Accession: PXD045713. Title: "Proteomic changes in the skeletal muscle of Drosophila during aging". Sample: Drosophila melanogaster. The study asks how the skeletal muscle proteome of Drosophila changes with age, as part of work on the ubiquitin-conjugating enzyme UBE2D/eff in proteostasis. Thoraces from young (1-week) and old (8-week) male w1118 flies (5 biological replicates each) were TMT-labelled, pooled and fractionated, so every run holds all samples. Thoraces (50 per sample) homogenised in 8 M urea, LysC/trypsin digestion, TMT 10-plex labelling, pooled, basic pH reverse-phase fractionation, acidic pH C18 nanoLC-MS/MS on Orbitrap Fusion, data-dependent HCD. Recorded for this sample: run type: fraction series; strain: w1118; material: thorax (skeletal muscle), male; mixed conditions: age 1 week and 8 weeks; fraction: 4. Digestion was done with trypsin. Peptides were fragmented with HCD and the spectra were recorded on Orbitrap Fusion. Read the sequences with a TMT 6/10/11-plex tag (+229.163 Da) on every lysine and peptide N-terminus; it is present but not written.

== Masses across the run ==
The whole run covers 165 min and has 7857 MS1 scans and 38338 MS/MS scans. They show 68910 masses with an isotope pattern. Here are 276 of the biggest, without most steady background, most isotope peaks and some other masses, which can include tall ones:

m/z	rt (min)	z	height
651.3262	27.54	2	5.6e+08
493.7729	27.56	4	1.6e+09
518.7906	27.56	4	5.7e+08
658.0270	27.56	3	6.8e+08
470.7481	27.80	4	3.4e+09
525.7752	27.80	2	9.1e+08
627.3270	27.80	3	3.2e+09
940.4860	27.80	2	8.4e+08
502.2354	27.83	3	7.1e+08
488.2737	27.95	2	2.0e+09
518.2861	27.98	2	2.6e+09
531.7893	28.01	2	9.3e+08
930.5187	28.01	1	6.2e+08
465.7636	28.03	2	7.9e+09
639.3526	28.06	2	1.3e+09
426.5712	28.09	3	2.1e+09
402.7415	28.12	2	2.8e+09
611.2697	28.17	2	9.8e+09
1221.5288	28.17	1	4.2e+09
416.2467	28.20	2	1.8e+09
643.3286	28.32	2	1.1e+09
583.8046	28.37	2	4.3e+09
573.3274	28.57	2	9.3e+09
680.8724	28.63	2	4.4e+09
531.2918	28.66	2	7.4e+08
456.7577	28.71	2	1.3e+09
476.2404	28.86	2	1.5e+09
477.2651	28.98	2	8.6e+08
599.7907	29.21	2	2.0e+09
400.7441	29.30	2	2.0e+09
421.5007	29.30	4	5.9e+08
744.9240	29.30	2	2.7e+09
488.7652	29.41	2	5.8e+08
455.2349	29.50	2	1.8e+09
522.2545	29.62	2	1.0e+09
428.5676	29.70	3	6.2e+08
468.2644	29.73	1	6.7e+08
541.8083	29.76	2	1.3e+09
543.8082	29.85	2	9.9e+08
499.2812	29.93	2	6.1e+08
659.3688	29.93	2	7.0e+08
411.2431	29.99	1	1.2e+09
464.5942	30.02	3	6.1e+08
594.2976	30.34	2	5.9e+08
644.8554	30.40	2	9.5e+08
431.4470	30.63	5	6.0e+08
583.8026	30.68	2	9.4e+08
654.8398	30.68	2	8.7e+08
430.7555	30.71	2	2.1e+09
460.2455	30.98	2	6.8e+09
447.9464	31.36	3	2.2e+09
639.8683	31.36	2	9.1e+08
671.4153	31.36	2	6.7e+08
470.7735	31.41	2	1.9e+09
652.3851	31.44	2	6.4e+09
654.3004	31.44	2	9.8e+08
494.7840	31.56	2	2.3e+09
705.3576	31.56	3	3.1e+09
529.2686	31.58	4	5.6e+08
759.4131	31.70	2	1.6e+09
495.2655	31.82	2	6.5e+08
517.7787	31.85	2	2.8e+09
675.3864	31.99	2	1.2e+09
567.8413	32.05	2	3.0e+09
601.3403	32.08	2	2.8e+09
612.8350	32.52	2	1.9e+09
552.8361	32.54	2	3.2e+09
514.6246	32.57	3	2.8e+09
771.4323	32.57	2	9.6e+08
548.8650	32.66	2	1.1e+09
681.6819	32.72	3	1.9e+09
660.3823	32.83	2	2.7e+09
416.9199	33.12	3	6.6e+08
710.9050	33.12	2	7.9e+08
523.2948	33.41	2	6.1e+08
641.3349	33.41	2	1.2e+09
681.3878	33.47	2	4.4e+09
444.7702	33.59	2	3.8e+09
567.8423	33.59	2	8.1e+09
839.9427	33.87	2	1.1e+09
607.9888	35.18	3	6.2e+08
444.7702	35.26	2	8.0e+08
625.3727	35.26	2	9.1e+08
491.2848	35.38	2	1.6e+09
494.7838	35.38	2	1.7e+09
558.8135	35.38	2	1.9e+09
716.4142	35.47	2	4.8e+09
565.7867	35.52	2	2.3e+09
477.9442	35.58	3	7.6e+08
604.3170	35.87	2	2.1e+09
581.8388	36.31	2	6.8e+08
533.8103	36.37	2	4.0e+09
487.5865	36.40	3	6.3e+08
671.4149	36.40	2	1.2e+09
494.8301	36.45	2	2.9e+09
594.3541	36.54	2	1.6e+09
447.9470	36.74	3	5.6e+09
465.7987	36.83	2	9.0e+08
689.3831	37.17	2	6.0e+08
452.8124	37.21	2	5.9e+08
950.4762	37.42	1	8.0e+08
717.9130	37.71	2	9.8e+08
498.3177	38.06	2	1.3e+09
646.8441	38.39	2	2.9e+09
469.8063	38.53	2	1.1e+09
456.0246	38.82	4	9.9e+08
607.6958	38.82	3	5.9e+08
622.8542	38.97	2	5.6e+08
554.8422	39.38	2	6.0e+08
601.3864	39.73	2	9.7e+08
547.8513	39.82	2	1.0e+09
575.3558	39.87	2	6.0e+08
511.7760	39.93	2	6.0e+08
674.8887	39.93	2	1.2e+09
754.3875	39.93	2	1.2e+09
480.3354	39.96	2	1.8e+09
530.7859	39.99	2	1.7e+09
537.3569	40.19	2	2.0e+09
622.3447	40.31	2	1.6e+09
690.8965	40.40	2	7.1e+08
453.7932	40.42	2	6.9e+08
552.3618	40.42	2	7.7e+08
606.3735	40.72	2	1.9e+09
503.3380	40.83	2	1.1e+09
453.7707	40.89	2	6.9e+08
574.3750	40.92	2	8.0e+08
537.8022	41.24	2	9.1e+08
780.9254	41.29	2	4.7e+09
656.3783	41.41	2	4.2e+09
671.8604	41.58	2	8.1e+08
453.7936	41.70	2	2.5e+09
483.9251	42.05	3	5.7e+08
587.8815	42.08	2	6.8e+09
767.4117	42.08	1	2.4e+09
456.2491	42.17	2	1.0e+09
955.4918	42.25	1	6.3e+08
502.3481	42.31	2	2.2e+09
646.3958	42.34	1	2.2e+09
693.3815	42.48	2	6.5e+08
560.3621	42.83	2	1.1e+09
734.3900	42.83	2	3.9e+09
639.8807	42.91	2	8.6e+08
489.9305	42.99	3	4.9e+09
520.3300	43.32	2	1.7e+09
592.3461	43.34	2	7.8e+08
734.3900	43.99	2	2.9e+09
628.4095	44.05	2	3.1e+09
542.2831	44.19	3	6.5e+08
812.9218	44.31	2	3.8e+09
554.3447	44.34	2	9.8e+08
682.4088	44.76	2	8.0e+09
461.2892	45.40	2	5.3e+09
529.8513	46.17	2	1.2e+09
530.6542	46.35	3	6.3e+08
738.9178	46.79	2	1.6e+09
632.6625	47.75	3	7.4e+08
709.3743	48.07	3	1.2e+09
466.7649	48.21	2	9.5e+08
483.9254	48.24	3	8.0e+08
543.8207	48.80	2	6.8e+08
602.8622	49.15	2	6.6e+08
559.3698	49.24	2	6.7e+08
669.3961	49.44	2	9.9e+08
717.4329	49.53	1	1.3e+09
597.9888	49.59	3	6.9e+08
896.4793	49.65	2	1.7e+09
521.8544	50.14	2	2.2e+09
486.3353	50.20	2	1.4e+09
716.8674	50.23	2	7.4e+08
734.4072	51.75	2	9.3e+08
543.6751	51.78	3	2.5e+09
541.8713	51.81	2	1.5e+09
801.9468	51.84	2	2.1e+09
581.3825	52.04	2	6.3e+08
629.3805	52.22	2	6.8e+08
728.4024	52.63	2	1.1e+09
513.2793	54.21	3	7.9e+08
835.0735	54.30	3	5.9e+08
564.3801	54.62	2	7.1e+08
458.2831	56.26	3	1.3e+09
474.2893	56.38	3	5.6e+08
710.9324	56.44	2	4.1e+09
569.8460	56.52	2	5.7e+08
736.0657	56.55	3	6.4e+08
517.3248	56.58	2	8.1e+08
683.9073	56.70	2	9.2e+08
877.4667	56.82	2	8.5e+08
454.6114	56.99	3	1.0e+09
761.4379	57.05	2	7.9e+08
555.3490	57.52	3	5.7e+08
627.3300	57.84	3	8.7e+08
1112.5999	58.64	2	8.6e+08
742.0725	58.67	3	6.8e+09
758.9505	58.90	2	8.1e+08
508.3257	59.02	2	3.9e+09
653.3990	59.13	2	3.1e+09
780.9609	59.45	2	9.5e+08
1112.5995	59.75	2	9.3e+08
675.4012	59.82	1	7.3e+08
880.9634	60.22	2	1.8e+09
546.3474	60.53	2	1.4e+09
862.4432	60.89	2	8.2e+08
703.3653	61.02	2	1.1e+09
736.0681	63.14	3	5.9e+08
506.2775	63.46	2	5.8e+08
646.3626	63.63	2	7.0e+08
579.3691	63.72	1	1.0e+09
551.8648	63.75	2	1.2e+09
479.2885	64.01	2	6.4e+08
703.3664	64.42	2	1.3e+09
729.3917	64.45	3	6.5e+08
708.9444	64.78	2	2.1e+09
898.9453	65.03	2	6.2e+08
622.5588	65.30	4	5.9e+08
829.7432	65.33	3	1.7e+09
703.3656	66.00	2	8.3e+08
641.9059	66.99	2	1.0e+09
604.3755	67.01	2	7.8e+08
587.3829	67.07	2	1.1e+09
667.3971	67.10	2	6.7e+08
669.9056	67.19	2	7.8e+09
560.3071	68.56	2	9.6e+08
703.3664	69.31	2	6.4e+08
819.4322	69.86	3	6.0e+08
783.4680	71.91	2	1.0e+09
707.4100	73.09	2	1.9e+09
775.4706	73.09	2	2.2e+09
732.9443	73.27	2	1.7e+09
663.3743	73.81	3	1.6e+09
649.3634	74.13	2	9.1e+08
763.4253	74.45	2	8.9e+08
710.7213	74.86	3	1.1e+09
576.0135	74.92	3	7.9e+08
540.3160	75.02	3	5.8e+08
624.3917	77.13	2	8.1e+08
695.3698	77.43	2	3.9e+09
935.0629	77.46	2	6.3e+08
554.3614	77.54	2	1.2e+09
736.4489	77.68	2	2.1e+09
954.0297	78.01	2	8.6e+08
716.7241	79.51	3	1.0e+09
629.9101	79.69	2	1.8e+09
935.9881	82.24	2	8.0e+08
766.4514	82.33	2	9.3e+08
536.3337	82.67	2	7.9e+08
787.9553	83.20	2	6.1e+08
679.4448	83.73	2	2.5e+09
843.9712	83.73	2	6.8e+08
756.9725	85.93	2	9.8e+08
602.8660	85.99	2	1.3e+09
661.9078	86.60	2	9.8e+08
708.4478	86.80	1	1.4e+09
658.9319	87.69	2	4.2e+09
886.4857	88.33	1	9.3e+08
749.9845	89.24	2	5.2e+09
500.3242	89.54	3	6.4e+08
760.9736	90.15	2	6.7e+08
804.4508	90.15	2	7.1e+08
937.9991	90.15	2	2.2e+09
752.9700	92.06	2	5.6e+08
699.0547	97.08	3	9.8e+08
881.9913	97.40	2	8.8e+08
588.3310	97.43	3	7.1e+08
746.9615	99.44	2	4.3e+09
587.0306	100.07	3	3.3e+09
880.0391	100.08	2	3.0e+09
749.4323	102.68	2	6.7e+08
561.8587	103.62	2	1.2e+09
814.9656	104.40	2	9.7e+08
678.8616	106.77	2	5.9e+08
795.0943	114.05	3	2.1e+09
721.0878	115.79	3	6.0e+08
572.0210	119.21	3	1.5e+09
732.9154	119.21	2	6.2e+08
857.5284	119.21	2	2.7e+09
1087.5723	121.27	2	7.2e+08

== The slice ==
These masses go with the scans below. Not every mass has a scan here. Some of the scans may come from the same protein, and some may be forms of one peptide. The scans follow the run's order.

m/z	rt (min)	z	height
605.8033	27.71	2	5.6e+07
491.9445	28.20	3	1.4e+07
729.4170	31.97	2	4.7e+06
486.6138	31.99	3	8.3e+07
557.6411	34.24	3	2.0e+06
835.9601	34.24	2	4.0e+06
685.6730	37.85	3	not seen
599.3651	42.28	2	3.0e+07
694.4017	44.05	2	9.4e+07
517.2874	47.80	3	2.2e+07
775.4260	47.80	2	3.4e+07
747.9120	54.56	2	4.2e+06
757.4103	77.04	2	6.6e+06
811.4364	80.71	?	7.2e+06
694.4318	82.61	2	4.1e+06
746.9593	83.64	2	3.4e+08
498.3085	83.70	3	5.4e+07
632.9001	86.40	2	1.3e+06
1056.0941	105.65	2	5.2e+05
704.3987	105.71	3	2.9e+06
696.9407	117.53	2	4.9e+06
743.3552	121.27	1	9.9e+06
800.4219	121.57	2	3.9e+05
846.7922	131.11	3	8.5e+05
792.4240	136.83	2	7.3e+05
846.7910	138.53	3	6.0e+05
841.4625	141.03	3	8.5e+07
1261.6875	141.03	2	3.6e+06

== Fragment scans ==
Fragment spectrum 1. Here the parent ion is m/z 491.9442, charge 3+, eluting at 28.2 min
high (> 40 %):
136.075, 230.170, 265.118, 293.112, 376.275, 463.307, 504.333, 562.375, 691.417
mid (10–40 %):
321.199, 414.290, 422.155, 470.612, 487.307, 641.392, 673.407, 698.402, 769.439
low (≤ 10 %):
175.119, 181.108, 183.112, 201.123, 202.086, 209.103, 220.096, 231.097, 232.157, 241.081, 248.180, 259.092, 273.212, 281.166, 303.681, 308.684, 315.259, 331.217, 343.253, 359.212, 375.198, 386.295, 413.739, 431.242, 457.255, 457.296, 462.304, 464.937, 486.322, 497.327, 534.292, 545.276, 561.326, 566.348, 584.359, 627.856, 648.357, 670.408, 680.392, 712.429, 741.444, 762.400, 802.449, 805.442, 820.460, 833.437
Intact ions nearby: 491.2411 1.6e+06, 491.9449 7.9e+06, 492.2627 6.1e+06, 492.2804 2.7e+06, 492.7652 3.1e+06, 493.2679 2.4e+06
Shortlist: {"LAM(+15.99)SNAHQK": 0.99}
Annotation:
- y1, 376.275
- y2, 504.333
- cleaved tag, 230.170
- b5-CH4SO, 698.402
- b6-CH4SO, 769.439
- b2, 414.290
- y3, 641.392
- y2-NH3, 487.307
- y3^2+, 321.199
- prec-CH4SO^3+, 470.612
- b5, 762.400
- b1, 343.253
- b3-CH4SO, 497.327
- b4-CH4SO, 584.359
- a1, 315.259
- b3, 561.326
- b6, 833.437
- y2-H2O, 486.322
- a6, 805.442
- y5^2+, 413.739
- y4, 712.429
- b4, 648.357
- y6^2+, 457.255
- a2, 386.295

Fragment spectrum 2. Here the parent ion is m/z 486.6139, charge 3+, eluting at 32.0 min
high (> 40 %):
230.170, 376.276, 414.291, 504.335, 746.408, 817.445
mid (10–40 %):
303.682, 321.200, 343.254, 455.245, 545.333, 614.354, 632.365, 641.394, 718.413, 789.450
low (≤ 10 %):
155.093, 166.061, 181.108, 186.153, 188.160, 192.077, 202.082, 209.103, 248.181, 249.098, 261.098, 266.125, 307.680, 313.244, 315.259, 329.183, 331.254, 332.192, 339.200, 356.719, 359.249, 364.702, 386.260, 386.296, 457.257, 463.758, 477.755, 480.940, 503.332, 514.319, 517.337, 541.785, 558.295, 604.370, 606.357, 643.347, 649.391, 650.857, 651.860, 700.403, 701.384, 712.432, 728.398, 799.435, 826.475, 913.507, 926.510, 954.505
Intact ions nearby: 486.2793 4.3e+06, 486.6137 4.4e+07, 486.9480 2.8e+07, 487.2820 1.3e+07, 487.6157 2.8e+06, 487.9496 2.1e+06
Against scan 1, this peptide measures about 15.99 Da lighter. The peaks in common include that scan's b1, b2, y1, y2, y3, y3^2+, y4 and y6^2+. Moved by the same mass: scan 1's b3 to 545.333, b4 to 632.365, b5 to 746.408, b6 to 817.445.
Shortlist: {"LAMSNAHQK": 0.99}
Annotation:
- y2, 504.335
- b5, 746.408
- y1, 376.276
- cleaved tag, 230.170
- b2, 414.291
- b6, 817.445
- b4, 632.365
- b3, 545.333
- y3^2+, 321.200
- y3, 641.394
- b1, 343.254
- a6, 789.450
- a5, 718.413
- b4-H2O, 614.354
- b5-H2O, 728.398
- a1, 315.259
- internal AH, 209.103
- internal HQ, 266.125
- prec-NH3^3+, 480.940
- a4, 604.370
- y4, 712.432
- internal AH-CO, 181.108
- a3, 517.337
- b7^2+, 477.755
- a2, 386.296
- internal SN, 202.082
- y4^2+, 356.719
- y6, 913.507
- y8^2+, 558.295
- y6^2+, 457.257
- b8^2+, 541.785
- y5, 826.475
- b6-H2O, 799.435
- b7, 954.505
- y1-NH3, 359.249
- a7, 926.510

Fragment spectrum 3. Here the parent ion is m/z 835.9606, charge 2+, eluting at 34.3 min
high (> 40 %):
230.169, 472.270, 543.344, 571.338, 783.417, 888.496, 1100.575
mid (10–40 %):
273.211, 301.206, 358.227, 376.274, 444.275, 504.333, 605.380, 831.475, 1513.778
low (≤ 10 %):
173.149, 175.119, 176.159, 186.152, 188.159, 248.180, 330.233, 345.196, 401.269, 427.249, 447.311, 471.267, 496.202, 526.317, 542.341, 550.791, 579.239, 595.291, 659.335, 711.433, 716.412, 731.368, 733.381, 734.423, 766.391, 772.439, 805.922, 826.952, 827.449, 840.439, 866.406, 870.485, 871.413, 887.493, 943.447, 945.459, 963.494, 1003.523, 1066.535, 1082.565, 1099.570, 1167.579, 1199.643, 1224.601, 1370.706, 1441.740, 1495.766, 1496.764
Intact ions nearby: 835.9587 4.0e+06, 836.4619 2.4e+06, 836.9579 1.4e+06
Shortlist: {"AGNVPDGPETGAK": 0.99}
Annotation:
- b3, 472.270
- y7, 888.496
- y9, 1100.575
- a4, 543.344
- cleaved tag, 230.169
- b6, 783.417
- b4, 571.338
- y1, 376.274
- y4, 605.380
- y3, 504.333
- a3, 444.275
- y6, 831.475
- b1, 301.206
- a1, 273.211
- b2, 358.227
- y2, 447.311
- b7, 840.439
- y8, 1003.523
- prec-NH3^2+, 827.449
- y9-H2O, 1082.565
- y12, 1370.706
- b9, 1066.535
- y7-H2O, 870.485
- prec-H2O^2+, 826.952
- b6-NH3, 766.391
- y9^2+, 550.791
- y10, 1199.643
- y5, 734.423
- y5-H2O, 716.412
- internal PDGPE, 496.202
- b10, 1167.579
- b11, 1224.601
- a2, 330.233

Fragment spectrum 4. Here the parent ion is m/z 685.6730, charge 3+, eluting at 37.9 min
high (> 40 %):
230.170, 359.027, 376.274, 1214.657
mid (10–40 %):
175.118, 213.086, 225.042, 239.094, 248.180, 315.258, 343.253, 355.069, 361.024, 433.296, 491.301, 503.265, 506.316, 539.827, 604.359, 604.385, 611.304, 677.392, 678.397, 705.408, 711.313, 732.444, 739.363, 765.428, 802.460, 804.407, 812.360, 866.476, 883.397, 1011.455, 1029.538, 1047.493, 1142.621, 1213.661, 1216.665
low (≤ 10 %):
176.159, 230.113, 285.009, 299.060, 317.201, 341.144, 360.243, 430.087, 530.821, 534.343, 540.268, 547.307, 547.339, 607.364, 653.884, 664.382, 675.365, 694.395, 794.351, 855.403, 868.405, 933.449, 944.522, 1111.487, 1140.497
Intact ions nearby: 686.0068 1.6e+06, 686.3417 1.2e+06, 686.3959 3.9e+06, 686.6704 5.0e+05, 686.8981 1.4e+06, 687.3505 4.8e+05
Shortlist: {"M(+15.99)YAQEENPDQIDK": 0.99}
Annotation:
- cleaved tag, 230.170
- y1, 376.274
- y2, 491.301
- b3, 611.304
- y3, 604.385
- b7-CH4SO, 1047.493
- b4, 739.363
- y4, 732.444
- b5-CH4SO, 804.407
- b2, 540.268
- b6-CH4SO, 933.449
- b4-CH4SO, 675.365
- y6, 944.522
- b7, 1111.487
- b5, 868.405
- b3-CH4SO, 547.307

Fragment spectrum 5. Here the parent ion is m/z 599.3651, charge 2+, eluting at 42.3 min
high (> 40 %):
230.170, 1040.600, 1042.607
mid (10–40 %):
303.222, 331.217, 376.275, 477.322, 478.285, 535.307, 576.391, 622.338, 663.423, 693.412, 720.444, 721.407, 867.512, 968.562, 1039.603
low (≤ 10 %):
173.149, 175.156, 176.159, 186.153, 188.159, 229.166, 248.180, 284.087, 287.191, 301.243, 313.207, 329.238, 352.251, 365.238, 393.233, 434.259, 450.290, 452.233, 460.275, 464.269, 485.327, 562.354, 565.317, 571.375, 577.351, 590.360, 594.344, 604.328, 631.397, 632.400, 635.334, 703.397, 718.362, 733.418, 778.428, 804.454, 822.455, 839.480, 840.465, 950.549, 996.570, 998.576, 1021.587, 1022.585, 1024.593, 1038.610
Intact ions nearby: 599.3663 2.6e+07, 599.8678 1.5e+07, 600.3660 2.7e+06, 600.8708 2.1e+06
Shortlist: {"TFGSVTK": 0.99}
Annotation:
- cleaved tag, 230.170
- y2, 477.322
- b1, 331.217
- y1, 376.275
- y6, 867.512
- b4, 622.338
- y5, 720.444
- b5, 721.407
- a1, 303.222
- b2, 478.285
- y4, 663.423
- y3, 576.391
- b3, 535.307
- a5, 693.412
- b6, 822.455
- prec-H2O^2+, 590.360
- a4, 594.344
- a2, 450.290
- b5-H2O, 703.397
- b4-H2O, 604.328
- b2-H2O, 460.275
- y6^2+, 434.259

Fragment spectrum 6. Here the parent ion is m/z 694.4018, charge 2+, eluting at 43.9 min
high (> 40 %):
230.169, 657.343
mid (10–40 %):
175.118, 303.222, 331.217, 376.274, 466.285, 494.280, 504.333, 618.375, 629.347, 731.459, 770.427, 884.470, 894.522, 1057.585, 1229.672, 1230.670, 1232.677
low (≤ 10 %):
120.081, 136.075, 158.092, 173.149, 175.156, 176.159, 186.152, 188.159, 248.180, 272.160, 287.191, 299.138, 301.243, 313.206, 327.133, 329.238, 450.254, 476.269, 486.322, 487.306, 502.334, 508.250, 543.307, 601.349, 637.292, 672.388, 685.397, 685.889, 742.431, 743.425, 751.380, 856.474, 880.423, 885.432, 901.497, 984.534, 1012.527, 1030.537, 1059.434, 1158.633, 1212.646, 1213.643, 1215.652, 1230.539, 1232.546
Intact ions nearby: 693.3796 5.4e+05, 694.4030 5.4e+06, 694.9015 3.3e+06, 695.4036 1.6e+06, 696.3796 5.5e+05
Shortlist: {"TYYLNQK": 0.99}
Annotation:
- cleaved tag, 230.169
- b3, 657.343
- y3, 618.375
- b2, 494.280
- b1, 331.217
- y1, 376.274
- y4, 731.459
- b4, 770.427
- y5, 894.522
- y2, 504.333
- a3, 629.347
- y6, 1057.585
- b5, 884.470
- a1, 303.222
- a2, 466.285
- prec-NH3^2+, 685.889
- a4, 742.431
- b6, 1012.527
- y3-NH3, 601.349
- b2-H2O, 476.269
- prec-H2O^2+, 685.397
- imm Y, 136.075
- y2-NH3, 487.306
- internal YY, 327.133
- internal YY-CO, 299.138
- a5, 856.474
- a6, 984.534
- y2-H2O, 486.322
Probable second peptide in the scan: VGSYDEFADR, 2+, precursor 694.34. Ions: y1 175.118, y4 508.250, y5 637.292, b5 751.380, b6 880.423, y9 1059.434

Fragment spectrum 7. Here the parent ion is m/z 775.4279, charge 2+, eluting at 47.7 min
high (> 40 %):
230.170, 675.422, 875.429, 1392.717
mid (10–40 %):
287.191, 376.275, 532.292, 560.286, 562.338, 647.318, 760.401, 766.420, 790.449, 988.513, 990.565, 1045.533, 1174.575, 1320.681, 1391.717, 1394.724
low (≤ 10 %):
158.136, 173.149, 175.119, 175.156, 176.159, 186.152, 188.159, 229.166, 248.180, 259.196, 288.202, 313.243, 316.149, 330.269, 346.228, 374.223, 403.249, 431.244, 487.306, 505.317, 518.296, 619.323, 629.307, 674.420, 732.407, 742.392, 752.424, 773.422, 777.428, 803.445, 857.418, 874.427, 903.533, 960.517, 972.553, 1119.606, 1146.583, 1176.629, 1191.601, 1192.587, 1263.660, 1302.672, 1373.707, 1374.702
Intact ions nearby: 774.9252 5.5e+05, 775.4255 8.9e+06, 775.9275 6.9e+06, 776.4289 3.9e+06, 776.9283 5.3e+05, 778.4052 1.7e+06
Shortlist: {"GSGESLDLGEK": 0.99}
Annotation:
- b7, 875.429
- cleaved tag, 230.170
- y4, 675.422
- y1, 376.275
- y3, 562.338
- b4, 560.286
- b5, 647.318
- y5, 790.449
- b8, 988.513
- prec-H2O^2+, 766.420
- b10, 1174.575
- y7, 990.565
- b6, 760.401
- b9, 1045.533
- a4, 532.292
- b1, 287.191
- y2, 505.317
- a6, 732.407
- b2, 374.223
- y6, 903.533
- a2, 346.228
- a5, 619.323
- b3, 431.244
- a10, 1146.583
- y10, 1263.660
- y9, 1176.629
- a1, 259.196
- b7-H2O, 857.418
- a8, 960.517
- y8, 1119.606
- b6-H2O, 742.392
- y5-NH3, 773.422
- b5-H2O, 629.307
- a3, 403.249
- y7-H2O, 972.553
- internal SLD, 316.149
- y2-H2O, 487.306

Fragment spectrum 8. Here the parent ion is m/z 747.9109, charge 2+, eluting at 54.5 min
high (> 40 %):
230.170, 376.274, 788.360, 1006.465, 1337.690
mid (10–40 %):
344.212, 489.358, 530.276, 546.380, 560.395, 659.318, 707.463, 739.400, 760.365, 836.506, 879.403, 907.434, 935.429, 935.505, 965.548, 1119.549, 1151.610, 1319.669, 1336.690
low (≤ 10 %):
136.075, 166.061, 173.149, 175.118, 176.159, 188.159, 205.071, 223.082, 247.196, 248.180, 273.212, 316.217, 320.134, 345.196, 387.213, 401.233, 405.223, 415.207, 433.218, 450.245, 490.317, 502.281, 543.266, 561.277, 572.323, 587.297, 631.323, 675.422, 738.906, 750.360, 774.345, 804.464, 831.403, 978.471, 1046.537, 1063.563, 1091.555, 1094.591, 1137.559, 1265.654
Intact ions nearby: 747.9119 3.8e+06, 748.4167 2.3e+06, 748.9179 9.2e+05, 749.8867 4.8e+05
Shortlist: {"NGEEEFAIK": 0.99}
Annotation:
- cleaved tag, 230.170
- y1, 376.274
- b7, 1006.465
- b5, 788.360
- b6, 935.429
- y2, 489.358
- b1, 344.212
- y3, 560.395
- b3, 530.276
- b8, 1119.549
- y4, 707.463
- b4, 659.318
- prec-NH3^2+, 739.400
- y8, 1151.610
- y5, 836.506
- a5, 760.365
- a6, 907.434
- y6, 965.548
- a1, 316.217
- a4, 631.323
- a3, 502.281
- b2, 401.233
- prec-H2O^2+, 738.906
- a7, 978.471
- y7, 1094.591
- a8, 1091.555

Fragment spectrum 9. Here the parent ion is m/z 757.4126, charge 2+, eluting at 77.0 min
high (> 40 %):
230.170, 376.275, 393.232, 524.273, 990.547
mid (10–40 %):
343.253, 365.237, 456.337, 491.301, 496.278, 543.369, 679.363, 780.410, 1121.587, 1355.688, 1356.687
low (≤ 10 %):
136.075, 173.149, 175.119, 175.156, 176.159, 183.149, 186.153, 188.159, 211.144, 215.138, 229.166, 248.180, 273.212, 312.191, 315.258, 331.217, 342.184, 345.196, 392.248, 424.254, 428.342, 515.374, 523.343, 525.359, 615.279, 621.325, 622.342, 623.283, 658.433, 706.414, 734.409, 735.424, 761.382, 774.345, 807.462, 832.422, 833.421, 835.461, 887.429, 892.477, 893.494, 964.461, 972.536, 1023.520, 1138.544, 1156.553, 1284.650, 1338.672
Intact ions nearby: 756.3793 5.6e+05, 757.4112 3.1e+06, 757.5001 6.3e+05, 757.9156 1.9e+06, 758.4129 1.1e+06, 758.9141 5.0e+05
Shortlist: {"YMPLTGMDK": 0.99}
Annotation:
- cleaved tag, 230.170
- b1, 393.232
- y7, 990.547
- y1, 376.275
- b2, 524.273
- a1, 365.237
- y5, 780.410
- y4, 679.363
- a2, 496.278
- y8, 1121.587
- y2, 491.301
- b8, 1138.544
- b4, 734.409
- y6, 893.494
- a4, 706.414
- b5, 835.461
- y3, 622.342
- b6, 892.477
- internal PLTGMD, 615.279
- internal PL-CO, 183.149
- y7-H2O, 972.536
- b3, 621.325
- internal LT, 215.138
- imm Y, 136.075
- b7, 1023.520
- internal PL, 211.144
- internal PLT, 312.191
- internal MPL, 342.184
- a5, 807.462

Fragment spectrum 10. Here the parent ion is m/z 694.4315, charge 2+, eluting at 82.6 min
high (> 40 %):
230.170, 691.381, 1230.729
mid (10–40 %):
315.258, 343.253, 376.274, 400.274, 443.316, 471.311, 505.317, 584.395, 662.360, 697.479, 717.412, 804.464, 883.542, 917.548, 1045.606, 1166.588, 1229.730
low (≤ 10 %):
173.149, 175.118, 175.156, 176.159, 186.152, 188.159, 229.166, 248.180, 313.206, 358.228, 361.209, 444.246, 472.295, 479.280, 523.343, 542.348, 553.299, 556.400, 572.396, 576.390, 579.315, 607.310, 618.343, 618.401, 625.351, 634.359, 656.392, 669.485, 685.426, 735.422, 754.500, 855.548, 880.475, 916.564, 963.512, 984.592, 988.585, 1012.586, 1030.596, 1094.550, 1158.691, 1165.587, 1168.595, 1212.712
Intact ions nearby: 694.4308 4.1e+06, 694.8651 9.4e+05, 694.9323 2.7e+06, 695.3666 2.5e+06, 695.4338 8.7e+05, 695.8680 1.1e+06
Shortlist: {"LGALIGEEK": 0.99}
Annotation:
- cleaved tag, 230.170
- y4, 691.381
- b4, 584.395
- b3, 471.311
- y1, 376.274
- y8, 1045.606
- b5, 697.479
- b1, 343.253
- y5, 804.464
- a1, 315.258
- y2, 505.317
- b2, 400.274
- y6, 917.548
- a3, 443.316
- b7, 883.542
- a4, 556.400
- b8, 1012.586
- b6, 754.500
- y3, 634.359
- y7, 988.585
- prec-H2O^2+, 685.426
- a5, 669.485
- a7, 855.548
- a8, 984.592

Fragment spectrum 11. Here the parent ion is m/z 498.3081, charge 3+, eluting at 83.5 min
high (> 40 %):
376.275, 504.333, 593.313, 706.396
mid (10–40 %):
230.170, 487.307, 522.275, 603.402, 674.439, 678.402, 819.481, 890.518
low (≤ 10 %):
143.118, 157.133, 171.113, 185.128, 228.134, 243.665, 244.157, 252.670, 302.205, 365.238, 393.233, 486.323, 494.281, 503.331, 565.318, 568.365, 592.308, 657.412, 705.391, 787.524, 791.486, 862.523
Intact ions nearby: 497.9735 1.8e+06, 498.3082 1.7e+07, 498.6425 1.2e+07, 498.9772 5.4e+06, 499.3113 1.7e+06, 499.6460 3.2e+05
Shortlist: {"YEALLAVQK": 0.99}
Annotation:
- b4, 706.396
- b3, 593.313
- y2, 504.333
- y1, 376.275
- b5, 819.481
- y3, 603.402
- b2, 522.275
- y2-NH3, 487.307
- b6, 890.518
- y4, 674.439
- cleaved tag, 230.170
- a4, 678.402
- y2-NH3^2+, 244.157
- a3, 565.318
- y7^2+, 486.323
- internal AV-CO, 143.118
- b1, 393.233
- a5, 791.486
- a2, 494.281
- y2^2+, 252.670
- a1, 365.238
- y5, 787.524
- internal AV, 171.113
- y4-NH3, 657.412
- internal AL, 185.128
- internal VQ, 228.134
- y3^2+, 302.205
- a6, 862.523
- internal AL-CO, 157.133

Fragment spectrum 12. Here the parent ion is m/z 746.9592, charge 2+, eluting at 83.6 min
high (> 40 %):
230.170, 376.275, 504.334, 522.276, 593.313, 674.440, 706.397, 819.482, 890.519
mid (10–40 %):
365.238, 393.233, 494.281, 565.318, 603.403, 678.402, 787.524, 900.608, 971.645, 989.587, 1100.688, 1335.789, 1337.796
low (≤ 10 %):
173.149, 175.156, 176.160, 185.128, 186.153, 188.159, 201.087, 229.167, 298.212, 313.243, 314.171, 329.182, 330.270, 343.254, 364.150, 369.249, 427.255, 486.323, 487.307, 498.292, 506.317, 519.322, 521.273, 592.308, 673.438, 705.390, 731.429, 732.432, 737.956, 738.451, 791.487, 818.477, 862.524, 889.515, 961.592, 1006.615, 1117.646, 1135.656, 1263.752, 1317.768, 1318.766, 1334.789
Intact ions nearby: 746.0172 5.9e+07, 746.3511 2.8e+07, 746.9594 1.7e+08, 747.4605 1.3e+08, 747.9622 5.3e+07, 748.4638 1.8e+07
The same neutral mass as scan 11, at another charge and at about the same time. Shared peaks include that scan's b5, b6, y1, y2, y3, y4, y5 and y7^2+.
Shortlist: {"YEALLAVQK": 0.99}
Annotation:
- cleaved tag, 230.170
- b4, 706.397
- b3, 593.313
- b2, 522.276
- b5, 819.482
- b6, 890.519
- y4, 674.440
- y2, 504.334
- y1, 376.275
- y3, 603.403
- y5, 787.524
- b1, 393.233
- b7, 989.587
- a1, 365.238
- a2, 494.281
- y7, 971.645
- a4, 678.402
- y6, 900.608
- a3, 565.318
- y8, 1100.688
- y2-NH3, 487.307
- a5, 791.487
- b8, 1117.646
- prec-NH3^2+, 738.451
- y7^2+, 486.323
- prec-H2O^2+, 737.956
- internal ALL, 298.212
- internal EAL, 314.171
- internal ALLA, 369.249
- a7, 961.592
- a6, 862.524
- internal AL, 185.128
- internal EALL, 427.255
- internal EA, 201.087

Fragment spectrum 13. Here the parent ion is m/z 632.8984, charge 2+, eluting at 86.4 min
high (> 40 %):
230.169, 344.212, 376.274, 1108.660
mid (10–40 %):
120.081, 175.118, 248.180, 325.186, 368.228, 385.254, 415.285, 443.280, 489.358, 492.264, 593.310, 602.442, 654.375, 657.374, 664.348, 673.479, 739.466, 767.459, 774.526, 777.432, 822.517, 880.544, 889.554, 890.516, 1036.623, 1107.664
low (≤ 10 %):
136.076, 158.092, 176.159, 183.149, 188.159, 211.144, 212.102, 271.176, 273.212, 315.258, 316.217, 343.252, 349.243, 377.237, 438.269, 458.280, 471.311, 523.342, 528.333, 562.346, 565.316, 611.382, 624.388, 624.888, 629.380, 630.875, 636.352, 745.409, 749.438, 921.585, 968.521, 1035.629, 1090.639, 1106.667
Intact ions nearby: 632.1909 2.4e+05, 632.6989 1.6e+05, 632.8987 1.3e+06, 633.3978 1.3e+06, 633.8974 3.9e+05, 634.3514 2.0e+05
Shortlist: {"NVPNLIPLR": 0.99}
Annotation:
- cleaved tag, 230.169
- b1, 344.212
- y7, 822.517
- b2, 443.280
- y1, 175.118
- b4, 654.375
- b5, 767.459
- y3-NH3, 368.228
- a2, 415.285
- y3, 385.254
- b6, 880.544
- internal PNL, 325.186
- a5, 739.466
- prec-NH3^2+ 13C, 624.888
- prec-NH3^2+, 624.388
- y8, 921.585
- a1, 316.217
- y2-NH3, 271.176
- internal PNLI, 438.269
- y1-NH3, 158.092

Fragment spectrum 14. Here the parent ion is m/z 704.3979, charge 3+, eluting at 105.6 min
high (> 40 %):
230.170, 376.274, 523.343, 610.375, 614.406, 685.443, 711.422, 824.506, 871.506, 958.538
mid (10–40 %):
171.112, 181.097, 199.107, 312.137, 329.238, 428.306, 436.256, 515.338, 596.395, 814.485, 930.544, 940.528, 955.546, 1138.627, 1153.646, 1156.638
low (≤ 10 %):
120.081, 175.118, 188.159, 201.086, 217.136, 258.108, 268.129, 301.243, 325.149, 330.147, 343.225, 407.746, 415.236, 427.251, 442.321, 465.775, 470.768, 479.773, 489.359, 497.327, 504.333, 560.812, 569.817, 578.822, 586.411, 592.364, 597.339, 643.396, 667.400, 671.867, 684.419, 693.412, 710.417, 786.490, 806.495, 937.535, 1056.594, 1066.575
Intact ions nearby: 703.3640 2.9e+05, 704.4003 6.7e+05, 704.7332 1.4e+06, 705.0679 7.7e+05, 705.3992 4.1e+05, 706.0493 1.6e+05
Shortlist: {"VVSVAEGSPTMLTSFK": 0.99}
Annotation:
- y4, 711.422
- b8, 958.538
- y3, 610.375
- b5, 685.443
- y2, 523.343
- y1, 376.274
- b4, 614.406
- b7, 871.506
- y5, 824.506
- cleaved tag, 230.170
- b6, 814.485
- b3, 515.338
- internal PT-H2O, 181.097
- b8-H2O, 940.528
- a8, 930.544
- b2, 428.306
- internal VA, 171.112
- internal PT, 199.107
- b1, 329.238
- b4-H2O, 596.395
- y6, 955.546
- b10-H2O, 1138.627
- internal PTM-H2O, 312.137
- b10, 1156.638
- y8, 1153.646
- a4, 586.411
- internal PTM, 330.147
- a1, 301.243
- internal AE, 201.086
- y5-H2O, 806.495
- y7, 1056.594
- b3-H2O, 497.327
- imm F, 120.081
- y4-H2O, 693.412
- internal AEG, 258.108
- y6-H2O, 937.535
- a6, 786.490
- y3-H2O, 592.364

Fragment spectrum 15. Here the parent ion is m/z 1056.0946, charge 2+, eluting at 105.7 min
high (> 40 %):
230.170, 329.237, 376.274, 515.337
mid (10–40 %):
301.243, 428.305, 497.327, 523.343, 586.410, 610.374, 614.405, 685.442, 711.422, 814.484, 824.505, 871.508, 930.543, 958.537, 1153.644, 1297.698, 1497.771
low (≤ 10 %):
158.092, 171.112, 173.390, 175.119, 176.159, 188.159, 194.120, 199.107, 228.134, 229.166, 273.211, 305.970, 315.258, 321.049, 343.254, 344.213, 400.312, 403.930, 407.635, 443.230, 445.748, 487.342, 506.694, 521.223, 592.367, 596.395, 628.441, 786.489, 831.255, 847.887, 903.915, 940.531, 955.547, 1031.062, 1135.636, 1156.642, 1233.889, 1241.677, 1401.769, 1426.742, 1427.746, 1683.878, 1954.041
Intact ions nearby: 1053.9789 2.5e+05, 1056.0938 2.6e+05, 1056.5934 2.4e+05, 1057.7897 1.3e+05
Same neutral mass as scan 14, at another charge and at about the same time. Recurring here: that scan's b10, y1, y2, y3, y4, y5, y6 and y8.
Shortlist: {"VVSVAEGSPTMLTSFK": 0.99}
Annotation:
- cleaved tag, 230.170
- b1, 329.237
- b3, 515.337
- y1, 376.274
- b2, 428.305
- a1, 301.243
- b5, 685.442
- y2, 523.343
- b4, 614.405
- y4, 711.422
- b8, 958.537
- y3, 610.374
- y8, 1153.644
- b6, 814.484
- y5, 824.505
- b7, 871.508
- a4, 586.410
- y10, 1297.698
- y12, 1497.771
- a8, 930.543
- b3-H2O, 497.327
- b4-H2O, 596.395
- y6, 955.547
- y14, 1683.878
- b10, 1156.642
- y11 13C, 1427.746
- a2, 400.312
- y11, 1426.742
- b8-H2O, 940.531
- internal PT, 199.107
- a3, 487.342
- y8-H2O, 1135.636
- a6, 786.489
- internal VA, 171.112
- internal PTML, 443.230
- y3-H2O, 592.367

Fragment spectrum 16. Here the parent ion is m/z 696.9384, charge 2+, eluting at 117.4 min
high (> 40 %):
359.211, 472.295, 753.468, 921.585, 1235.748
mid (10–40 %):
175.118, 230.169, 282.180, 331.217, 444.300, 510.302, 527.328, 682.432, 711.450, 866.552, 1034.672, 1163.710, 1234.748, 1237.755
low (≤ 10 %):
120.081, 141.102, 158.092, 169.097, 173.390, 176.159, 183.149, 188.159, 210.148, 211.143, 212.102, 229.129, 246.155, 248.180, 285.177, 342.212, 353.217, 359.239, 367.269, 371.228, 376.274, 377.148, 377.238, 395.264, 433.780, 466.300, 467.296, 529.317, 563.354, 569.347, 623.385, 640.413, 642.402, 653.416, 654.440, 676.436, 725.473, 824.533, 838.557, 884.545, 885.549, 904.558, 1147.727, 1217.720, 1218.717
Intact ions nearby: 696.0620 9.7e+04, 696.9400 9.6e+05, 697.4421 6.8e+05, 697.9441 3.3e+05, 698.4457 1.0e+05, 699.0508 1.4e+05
Shortlist: {"ELPLALPALAR": 0.99}
Annotation:
- y9, 921.585
- b1, 359.211
- b2, 472.295
- b5, 753.468
- b6, 866.552
- cleaved tag, 230.169
- y1, 175.118
- y10, 1034.672
- a1, 331.217
- a2, 444.300
- internal PLA, 282.180
- b4, 682.432
- y5, 527.328
- y5-NH3, 510.302
- y7, 711.450
- internal PA, 169.097
- y6, 640.413
- y8, 824.533
- internal ALPA, 353.217
- b3, 569.347
- internal LPLA, 395.264
- internal LP, 211.143
- a5, 725.473
- y3-NH3, 342.212
- y2-NH3, 229.129
- a6, 838.557
- y1-NH3, 158.092
- internal LP-CO, 183.149
- a4, 654.440
- y2, 246.155
- y9-NH3, 904.558
- y3, 359.239
- y6-NH3, 623.385
- b9, 1147.727
- internal PA-CO, 141.102
- internal PLALPA, 563.354

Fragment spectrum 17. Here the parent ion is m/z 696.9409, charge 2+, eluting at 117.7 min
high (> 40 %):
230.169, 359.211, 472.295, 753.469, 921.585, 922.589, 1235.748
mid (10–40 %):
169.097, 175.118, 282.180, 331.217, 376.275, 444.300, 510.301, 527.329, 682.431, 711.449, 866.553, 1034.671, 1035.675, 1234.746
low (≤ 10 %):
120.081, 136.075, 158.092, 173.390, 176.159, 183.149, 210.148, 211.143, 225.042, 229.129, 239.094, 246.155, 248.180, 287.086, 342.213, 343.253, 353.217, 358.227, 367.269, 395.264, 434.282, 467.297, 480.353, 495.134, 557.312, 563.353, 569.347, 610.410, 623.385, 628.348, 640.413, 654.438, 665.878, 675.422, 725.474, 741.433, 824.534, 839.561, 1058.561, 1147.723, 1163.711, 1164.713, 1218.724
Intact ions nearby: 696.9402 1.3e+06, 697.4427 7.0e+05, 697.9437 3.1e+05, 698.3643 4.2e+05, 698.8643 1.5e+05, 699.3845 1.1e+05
The same precursor as scan 16 and at about the same time. Recurring here: that scan's y1, y2, y5, y6, y7, y8, y9 and y10.
Shortlist: {"ELPLALPALAR": 0.99}
Annotation:
- b1, 359.211
- y9 13C, 922.589
- y9, 921.585
- b2, 472.295
- cleaved tag, 230.169
- b5, 753.469
- y1, 175.118
- a1, 331.217
- b6, 866.553
- a2, 444.300
- y10 13C, 1035.675
- internal PLA, 282.180
- y10, 1034.671
- y5, 527.329
- b4, 682.431
- y5-NH3, 510.301
- internal PA, 169.097
- y7, 711.449
- internal ALPA, 353.217
- internal LP, 211.143
- internal LPLA, 395.264
- y8, 824.534
- y1-NH3, 158.092
- b3, 569.347
- a5, 725.474
- y6, 640.413
- y2, 246.155
- y3-NH3, 342.213
- y2-NH3, 229.129
- y6-NH3, 623.385
- a4, 654.438
- internal LP-CO, 183.149
- internal PLALPA, 563.353
- b9, 1147.723

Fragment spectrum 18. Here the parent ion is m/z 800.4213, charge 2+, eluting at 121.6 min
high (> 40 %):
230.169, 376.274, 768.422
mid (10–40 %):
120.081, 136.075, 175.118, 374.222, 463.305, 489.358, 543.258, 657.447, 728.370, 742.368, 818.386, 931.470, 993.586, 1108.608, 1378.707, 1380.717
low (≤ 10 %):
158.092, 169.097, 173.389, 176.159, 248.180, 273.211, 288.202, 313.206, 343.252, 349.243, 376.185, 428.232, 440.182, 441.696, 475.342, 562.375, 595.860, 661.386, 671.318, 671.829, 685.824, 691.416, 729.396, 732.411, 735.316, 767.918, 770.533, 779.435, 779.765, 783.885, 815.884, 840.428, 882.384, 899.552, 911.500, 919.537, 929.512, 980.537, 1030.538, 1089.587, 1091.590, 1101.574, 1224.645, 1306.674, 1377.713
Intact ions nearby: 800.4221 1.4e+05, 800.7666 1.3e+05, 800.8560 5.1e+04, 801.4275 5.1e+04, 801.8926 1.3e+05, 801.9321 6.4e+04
Shortlist: {"M(+15.99)DDQFLVAFLR": 0.90}
Annotation:
- prec-CH4SO^2+, 768.422
- cleaved tag, 230.169
- y1, 175.118
- y8, 993.586
- imm F, 120.081
- b3-CH4SO, 543.258
- b6-CH4SO, 931.470
- b5-CH4SO, 818.386
- y9, 1108.608
- y2, 288.202
- b5, 882.384
- b4-CH4SO, 671.318
- b2-CH4SO, 428.232
- b7-CH4SO, 1030.538
- b8-CH4SO, 1101.574
- b4, 735.316
- y1-NH3, 158.092
- y9-NH3, 1091.590

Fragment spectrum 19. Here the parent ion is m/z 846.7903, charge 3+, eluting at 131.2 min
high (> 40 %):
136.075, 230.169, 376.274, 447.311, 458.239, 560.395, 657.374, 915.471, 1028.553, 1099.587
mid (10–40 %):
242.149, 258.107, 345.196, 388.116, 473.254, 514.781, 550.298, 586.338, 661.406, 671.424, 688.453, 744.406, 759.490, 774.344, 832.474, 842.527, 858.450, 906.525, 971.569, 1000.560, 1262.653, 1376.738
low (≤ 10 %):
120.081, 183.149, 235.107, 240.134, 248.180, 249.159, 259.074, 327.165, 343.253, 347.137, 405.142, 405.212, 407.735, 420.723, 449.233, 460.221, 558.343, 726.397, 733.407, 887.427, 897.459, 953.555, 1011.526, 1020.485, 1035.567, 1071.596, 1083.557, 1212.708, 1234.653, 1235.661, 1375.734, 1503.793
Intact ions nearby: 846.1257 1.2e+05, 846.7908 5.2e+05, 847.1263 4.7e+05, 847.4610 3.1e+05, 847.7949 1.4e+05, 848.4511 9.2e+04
Shortlist: {"DQLASNGLAYLQEM(+15.99)AQLAK": 0.99}
Annotation:
- y2, 447.311
- b7, 915.471
- y1, 376.274
- b9, 1099.587
- y3, 560.395
- b4, 657.374
- b8, 1028.553
- cleaved tag, 230.169
- imm Y, 136.075
- y5, 759.490
- y4, 688.453
- b3, 586.338
- b10, 1262.653
- y6-CH4SO, 842.527
- y7-CH4SO, 971.569
- b5, 744.406
- a8, 1000.560
- b2, 473.254
- b6, 858.450
- b11 13C, 1376.738
- y4-NH3, 671.424
- b1, 345.196
- internal QE, 258.107
- internal QL, 242.149
- y6, 906.525
- y7, 1035.567
- b11, 1375.734
- internal M(+15.99)AQ, 347.137
- a9, 1071.596
- y9-CH4SO, 1212.708
- a3, 558.343
- internal AY, 235.107
- b12, 1503.793
- b5-H2O, 726.397
- internal QEM(+15.99), 405.142
- b8-NH3, 1011.526
- b7-H2O, 897.459
- internal YLQ, 405.212
- a10, 1234.653
- internal M(+15.99)AQL, 460.221

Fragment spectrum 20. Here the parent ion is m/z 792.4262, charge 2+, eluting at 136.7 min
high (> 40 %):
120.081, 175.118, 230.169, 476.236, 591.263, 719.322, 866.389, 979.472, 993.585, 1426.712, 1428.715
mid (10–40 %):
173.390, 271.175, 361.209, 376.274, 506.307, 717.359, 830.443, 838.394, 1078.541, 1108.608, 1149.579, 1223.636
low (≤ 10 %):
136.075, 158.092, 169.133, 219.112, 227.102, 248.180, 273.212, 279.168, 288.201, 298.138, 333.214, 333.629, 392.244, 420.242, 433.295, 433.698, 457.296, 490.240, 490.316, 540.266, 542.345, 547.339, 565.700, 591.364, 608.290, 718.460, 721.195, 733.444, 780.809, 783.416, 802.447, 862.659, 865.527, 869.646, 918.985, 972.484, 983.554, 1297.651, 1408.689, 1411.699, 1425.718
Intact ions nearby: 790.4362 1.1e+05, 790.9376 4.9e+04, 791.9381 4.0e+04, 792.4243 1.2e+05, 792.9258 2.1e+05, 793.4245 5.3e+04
Compared with scan 18, the neutral mass is about 15.99 Da lighter. Shared peaks include scan 18's y1, y2, y8 and y9. Moved by the same mass: that scan's b4 to 719.322, b5 to 866.389.
Shortlist: {"MDDQFLVAFLR": 0.99}
Annotation:
- cleaved tag, 230.169
- b3, 591.263
- b5, 866.389
- y8, 993.585
- b6, 979.472
- y1, 175.118
- imm F, 120.081
- b4, 719.322
- b2, 476.236
- y9, 1108.608
- b8, 1149.579
- b7, 1078.541
- y10, 1223.636
- y2-NH3, 271.175
- y4, 506.307
- a5, 838.394
- b1, 361.209
- a1, 333.214
- y6, 718.460
- internal AF, 219.112
- y7, 865.527
- y1-NH3, 158.092
- y2, 288.201
- prec-H2O^2+, 783.416

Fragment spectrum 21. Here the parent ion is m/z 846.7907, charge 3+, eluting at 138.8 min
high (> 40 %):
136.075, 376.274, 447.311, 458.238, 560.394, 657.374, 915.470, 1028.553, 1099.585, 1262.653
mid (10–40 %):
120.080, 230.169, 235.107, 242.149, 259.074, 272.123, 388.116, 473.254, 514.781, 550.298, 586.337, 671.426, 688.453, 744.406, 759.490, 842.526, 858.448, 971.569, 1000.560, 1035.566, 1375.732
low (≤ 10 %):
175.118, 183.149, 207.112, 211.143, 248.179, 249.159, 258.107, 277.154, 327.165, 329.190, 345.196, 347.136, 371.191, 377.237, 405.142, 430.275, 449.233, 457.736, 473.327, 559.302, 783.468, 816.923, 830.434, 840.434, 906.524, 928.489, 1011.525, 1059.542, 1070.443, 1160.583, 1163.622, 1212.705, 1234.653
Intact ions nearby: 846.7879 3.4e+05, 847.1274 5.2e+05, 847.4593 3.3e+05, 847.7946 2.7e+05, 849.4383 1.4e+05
Same precursor as scan 19, but 8 min later. Recurring here: that scan's b11, y1, y2, y3, y4, y5, y6 and y7.
Shortlist: {"DQLASNGLAYLQEM(+15.99)AQLAK": 0.99}
Annotation:
- y2, 447.311
- b7, 915.470
- b9, 1099.585
- y1, 376.274
- y3, 560.394
- b8, 1028.553
- b4, 657.374
- imm Y, 136.075
- b10, 1262.653
- cleaved tag, 230.169
- y5, 759.490
- b3, 586.337
- y4, 688.453
- y7-CH4SO, 971.569
- b5, 744.406
- y6-CH4SO, 842.526
- b6, 858.448
- a8, 1000.560
- y4-NH3, 671.426
- internal QL, 242.149
- internal AY, 235.107
- b11, 1375.732
- b2, 473.254
- y7, 1035.566
- y6, 906.524
- internal QE, 258.107
- y8, 1163.622
- b1, 345.196
- b8-NH3, 1011.525
- internal QEM(+15.99), 405.142
- y9-CH4SO, 1212.705
- a10, 1234.653
- internal LQE, 371.191
- internal YL-CO, 249.159
- b6-H2O, 840.434
- internal AY-CO, 207.112
- internal M(+15.99)AQ, 347.136
- internal YL, 277.154

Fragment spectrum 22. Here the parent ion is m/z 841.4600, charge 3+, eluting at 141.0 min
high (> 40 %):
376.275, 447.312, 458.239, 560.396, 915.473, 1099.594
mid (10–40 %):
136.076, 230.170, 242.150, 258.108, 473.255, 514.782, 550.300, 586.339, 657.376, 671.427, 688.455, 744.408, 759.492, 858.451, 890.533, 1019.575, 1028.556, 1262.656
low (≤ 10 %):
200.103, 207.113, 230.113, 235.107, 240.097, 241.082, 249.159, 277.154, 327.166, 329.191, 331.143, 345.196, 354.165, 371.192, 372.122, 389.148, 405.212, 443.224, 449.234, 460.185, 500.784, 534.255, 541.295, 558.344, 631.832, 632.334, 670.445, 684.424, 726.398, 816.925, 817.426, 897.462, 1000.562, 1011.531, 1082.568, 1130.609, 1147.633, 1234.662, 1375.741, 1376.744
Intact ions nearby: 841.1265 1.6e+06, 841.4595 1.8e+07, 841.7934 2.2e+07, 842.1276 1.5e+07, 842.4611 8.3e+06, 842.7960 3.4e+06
Against scan 19, the neutral mass is about 15.99 Da lighter. The peaks in common include that scan's b9, b10, b11, y1, y2, y3, y4 and y5. Moved by the same mass: that scan's y6 to 890.533, y7 to 1019.575.
Shortlist: {"DQLASNGLAYLQEMAQLAK": 0.99}
Annotation:
- y2, 447.312
- b7, 915.473
- y1, 376.275
- b9, 1099.594
- y3, 560.396
- b4, 657.376
- y5, 759.492
- imm Y, 136.076
- b8, 1028.556
- y4, 688.455
- b3, 586.339
- b10, 1262.656
- y6, 890.533
- cleaved tag, 230.170
- internal QE, 258.108
- internal QL, 242.150
- b5, 744.408
- b6, 858.451
- y7, 1019.575
- b2, 473.255
- y4-NH3, 671.427
- internal LQE, 371.192
- a8, 1000.562
- y8, 1147.633
- b11 13C, 1376.744
- b11, 1375.741
- internal YL-CO, 249.159
- b1, 345.196
- b9-NH3, 1082.568
- internal YLQ, 405.212
- internal YL, 277.154
- internal AQ, 200.103
- a3, 558.344
- internal MAQ, 331.143
- internal QEM, 389.148
- internal AY, 235.107
- y4-H2O, 670.445
- internal AY-CO, 207.113
- y8-NH3, 1130.609
- a10, 1234.662
- b5-H2O, 726.398
- internal QE-H2O, 240.097
- internal QE-CO, 230.113
- b8-NH3, 1011.531
- internal YLQE, 534.255
- b7-H2O, 897.462
- internal QEMA, 460.185

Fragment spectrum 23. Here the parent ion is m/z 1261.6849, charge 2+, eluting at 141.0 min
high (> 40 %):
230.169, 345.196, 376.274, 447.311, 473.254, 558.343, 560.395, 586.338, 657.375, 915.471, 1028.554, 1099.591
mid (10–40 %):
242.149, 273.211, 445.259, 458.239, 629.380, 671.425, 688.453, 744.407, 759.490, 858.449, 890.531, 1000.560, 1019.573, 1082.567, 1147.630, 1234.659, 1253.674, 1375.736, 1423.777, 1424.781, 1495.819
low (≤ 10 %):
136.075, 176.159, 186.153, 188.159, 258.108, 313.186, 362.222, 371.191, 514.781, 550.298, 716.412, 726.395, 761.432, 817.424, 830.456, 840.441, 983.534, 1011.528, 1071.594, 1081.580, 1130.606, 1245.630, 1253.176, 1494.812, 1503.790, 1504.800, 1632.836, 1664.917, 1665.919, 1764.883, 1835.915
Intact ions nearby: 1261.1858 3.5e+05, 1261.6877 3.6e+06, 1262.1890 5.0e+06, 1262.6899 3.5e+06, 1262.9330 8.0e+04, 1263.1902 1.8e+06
The same neutral mass as scan 22, in a different charge state and at about the same time. The peaks in common include scan 22's y1, y2, y3, y4, y5, y6, y7 and y8.
Shortlist: {"DQLASNGLAYLQEMAQLAK": 0.99}
Annotation:
- b2, 473.254
- b3, 586.338
- cleaved tag, 230.169
- y1, 376.274
- b4, 657.375
- b1, 345.196
- y2, 447.311
- b9, 1099.591
- b7, 915.471
- b8, 1028.554
- y3, 560.395
- a3, 558.343
- b6, 858.449
- y5, 759.490
- y4, 688.453
- y6, 890.531
- b5, 744.407
- a2, 445.259
- a8, 1000.560
- y7, 1019.573
- y8, 1147.630
- b11, 1375.736
- prec-NH3^2+ 13C, 1253.674
- a4, 629.380
- y10 13C, 1424.781
- y10, 1423.777
- y11 13C, 1495.819
- y4-NH3, 671.425
- internal QL, 242.149
- b9-NH3, 1082.567
- a5, 716.412
- y11, 1494.812
- b12 13C, 1504.800
- internal QE, 258.108
- a6, 830.456
- imm Y, 136.075
- b8-NH3, 1011.528
- internal LQE, 371.191
- b13, 1632.836
- y8-NH3, 1130.606
- y13 13C, 1665.919
- b10-NH3, 1245.630
- b5-H2O, 726.395
- b6-H2O, 840.441
- b12, 1503.790
- prec-NH3^2+, 1253.176
- y13, 1664.917
- a9, 1071.594
- internal QLA, 313.186
- b9-H2O, 1081.580

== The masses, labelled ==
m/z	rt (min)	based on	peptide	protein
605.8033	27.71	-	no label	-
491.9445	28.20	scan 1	LAM(+15.99)SNAHQK	Gp93
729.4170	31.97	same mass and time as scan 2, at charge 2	LAMSNAHQK	Gp93
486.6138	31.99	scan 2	LAMSNAHQK	Gp93
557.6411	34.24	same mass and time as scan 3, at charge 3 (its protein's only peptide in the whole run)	AGNVPDGPETGAK	Acp32CD (rests on one peptide)
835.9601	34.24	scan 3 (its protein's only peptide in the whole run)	AGNVPDGPETGAK	Acp32CD (rests on one peptide)
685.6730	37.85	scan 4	M(+15.99)YAQEENPDQIDK	RE10231p (Q9VL57)
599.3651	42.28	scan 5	TFGSVTK	RE10231p (Q9VL57)
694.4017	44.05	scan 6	TYYLNQK	Gp93
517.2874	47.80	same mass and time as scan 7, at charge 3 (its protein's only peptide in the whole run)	GSGESLDLGEK	GNBP3 (rests on one peptide)
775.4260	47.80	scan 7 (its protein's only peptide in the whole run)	GSGESLDLGEK	GNBP3 (rests on one peptide)
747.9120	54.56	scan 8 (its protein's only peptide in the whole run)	NGEEEFAIK	RIOK1 (rests on one peptide)
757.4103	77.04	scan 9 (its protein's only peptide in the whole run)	YMPLTGMDK	arginine kinase (T1W135) (rests on one peptide)
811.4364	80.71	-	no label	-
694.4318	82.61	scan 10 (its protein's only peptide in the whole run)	LGALIGEEK	Obp56a (rests on one peptide)
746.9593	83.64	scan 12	YEALLAVQK	VhaSFD (or a close relative)
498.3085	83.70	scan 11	YEALLAVQK	VhaSFD (or a close relative)
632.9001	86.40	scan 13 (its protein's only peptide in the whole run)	NVPNLIPLR	Nipped-A (rests on one peptide)
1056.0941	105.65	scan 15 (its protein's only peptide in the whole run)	VVSVAEGSPTMLTSFK	LD21810p (Q9VJ64) (rests on one peptide)
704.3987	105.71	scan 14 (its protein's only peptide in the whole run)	VVSVAEGSPTMLTSFK	LD21810p (Q9VJ64) (rests on one peptide)
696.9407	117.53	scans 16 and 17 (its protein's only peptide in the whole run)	ELPLALPALAR	tyf (rests on one peptide)
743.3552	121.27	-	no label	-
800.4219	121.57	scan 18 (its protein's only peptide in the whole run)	M(+15.99)DDQFLVAFLR	LP22879p (Q6NLM7) (rests on one peptide)
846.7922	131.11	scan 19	DQLASNGLAYLQEM(+15.99)AQLAK	VhaSFD
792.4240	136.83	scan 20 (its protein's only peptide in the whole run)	MDDQFLVAFLR	LP22879p (Q6NLM7) (rests on one peptide)
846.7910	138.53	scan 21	DQLASNGLAYLQEM(+15.99)AQLAK	VhaSFD
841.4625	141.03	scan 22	DQLASNGLAYLQEMAQLAK	VhaSFD
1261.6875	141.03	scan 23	DQLASNGLAYLQEMAQLAK	VhaSFD

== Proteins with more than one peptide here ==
- Scans 1, 2 and 6: 2 peptides of Heat shock protein 83 (Gp93, Q9VAY2). These scans cover residues 658-666 and 673-679 of its 787 residues.
- Scans 4 and 5: 2 peptides of RE10231p (Dmel\CG4658, Q9VL57). These scans cover residues 161-173 and 203-209 of its 526 residues.
- Scans 11, 12, 19, 21, 22 and 23: 2 peptides of Isoform B of V-type proton ATPase subunit H (VhaSFD, Q9V3J1-2). These scans cover residues 167-185 and 503-511 of its 542 residues. 1 of the peptides could also come from a close relative.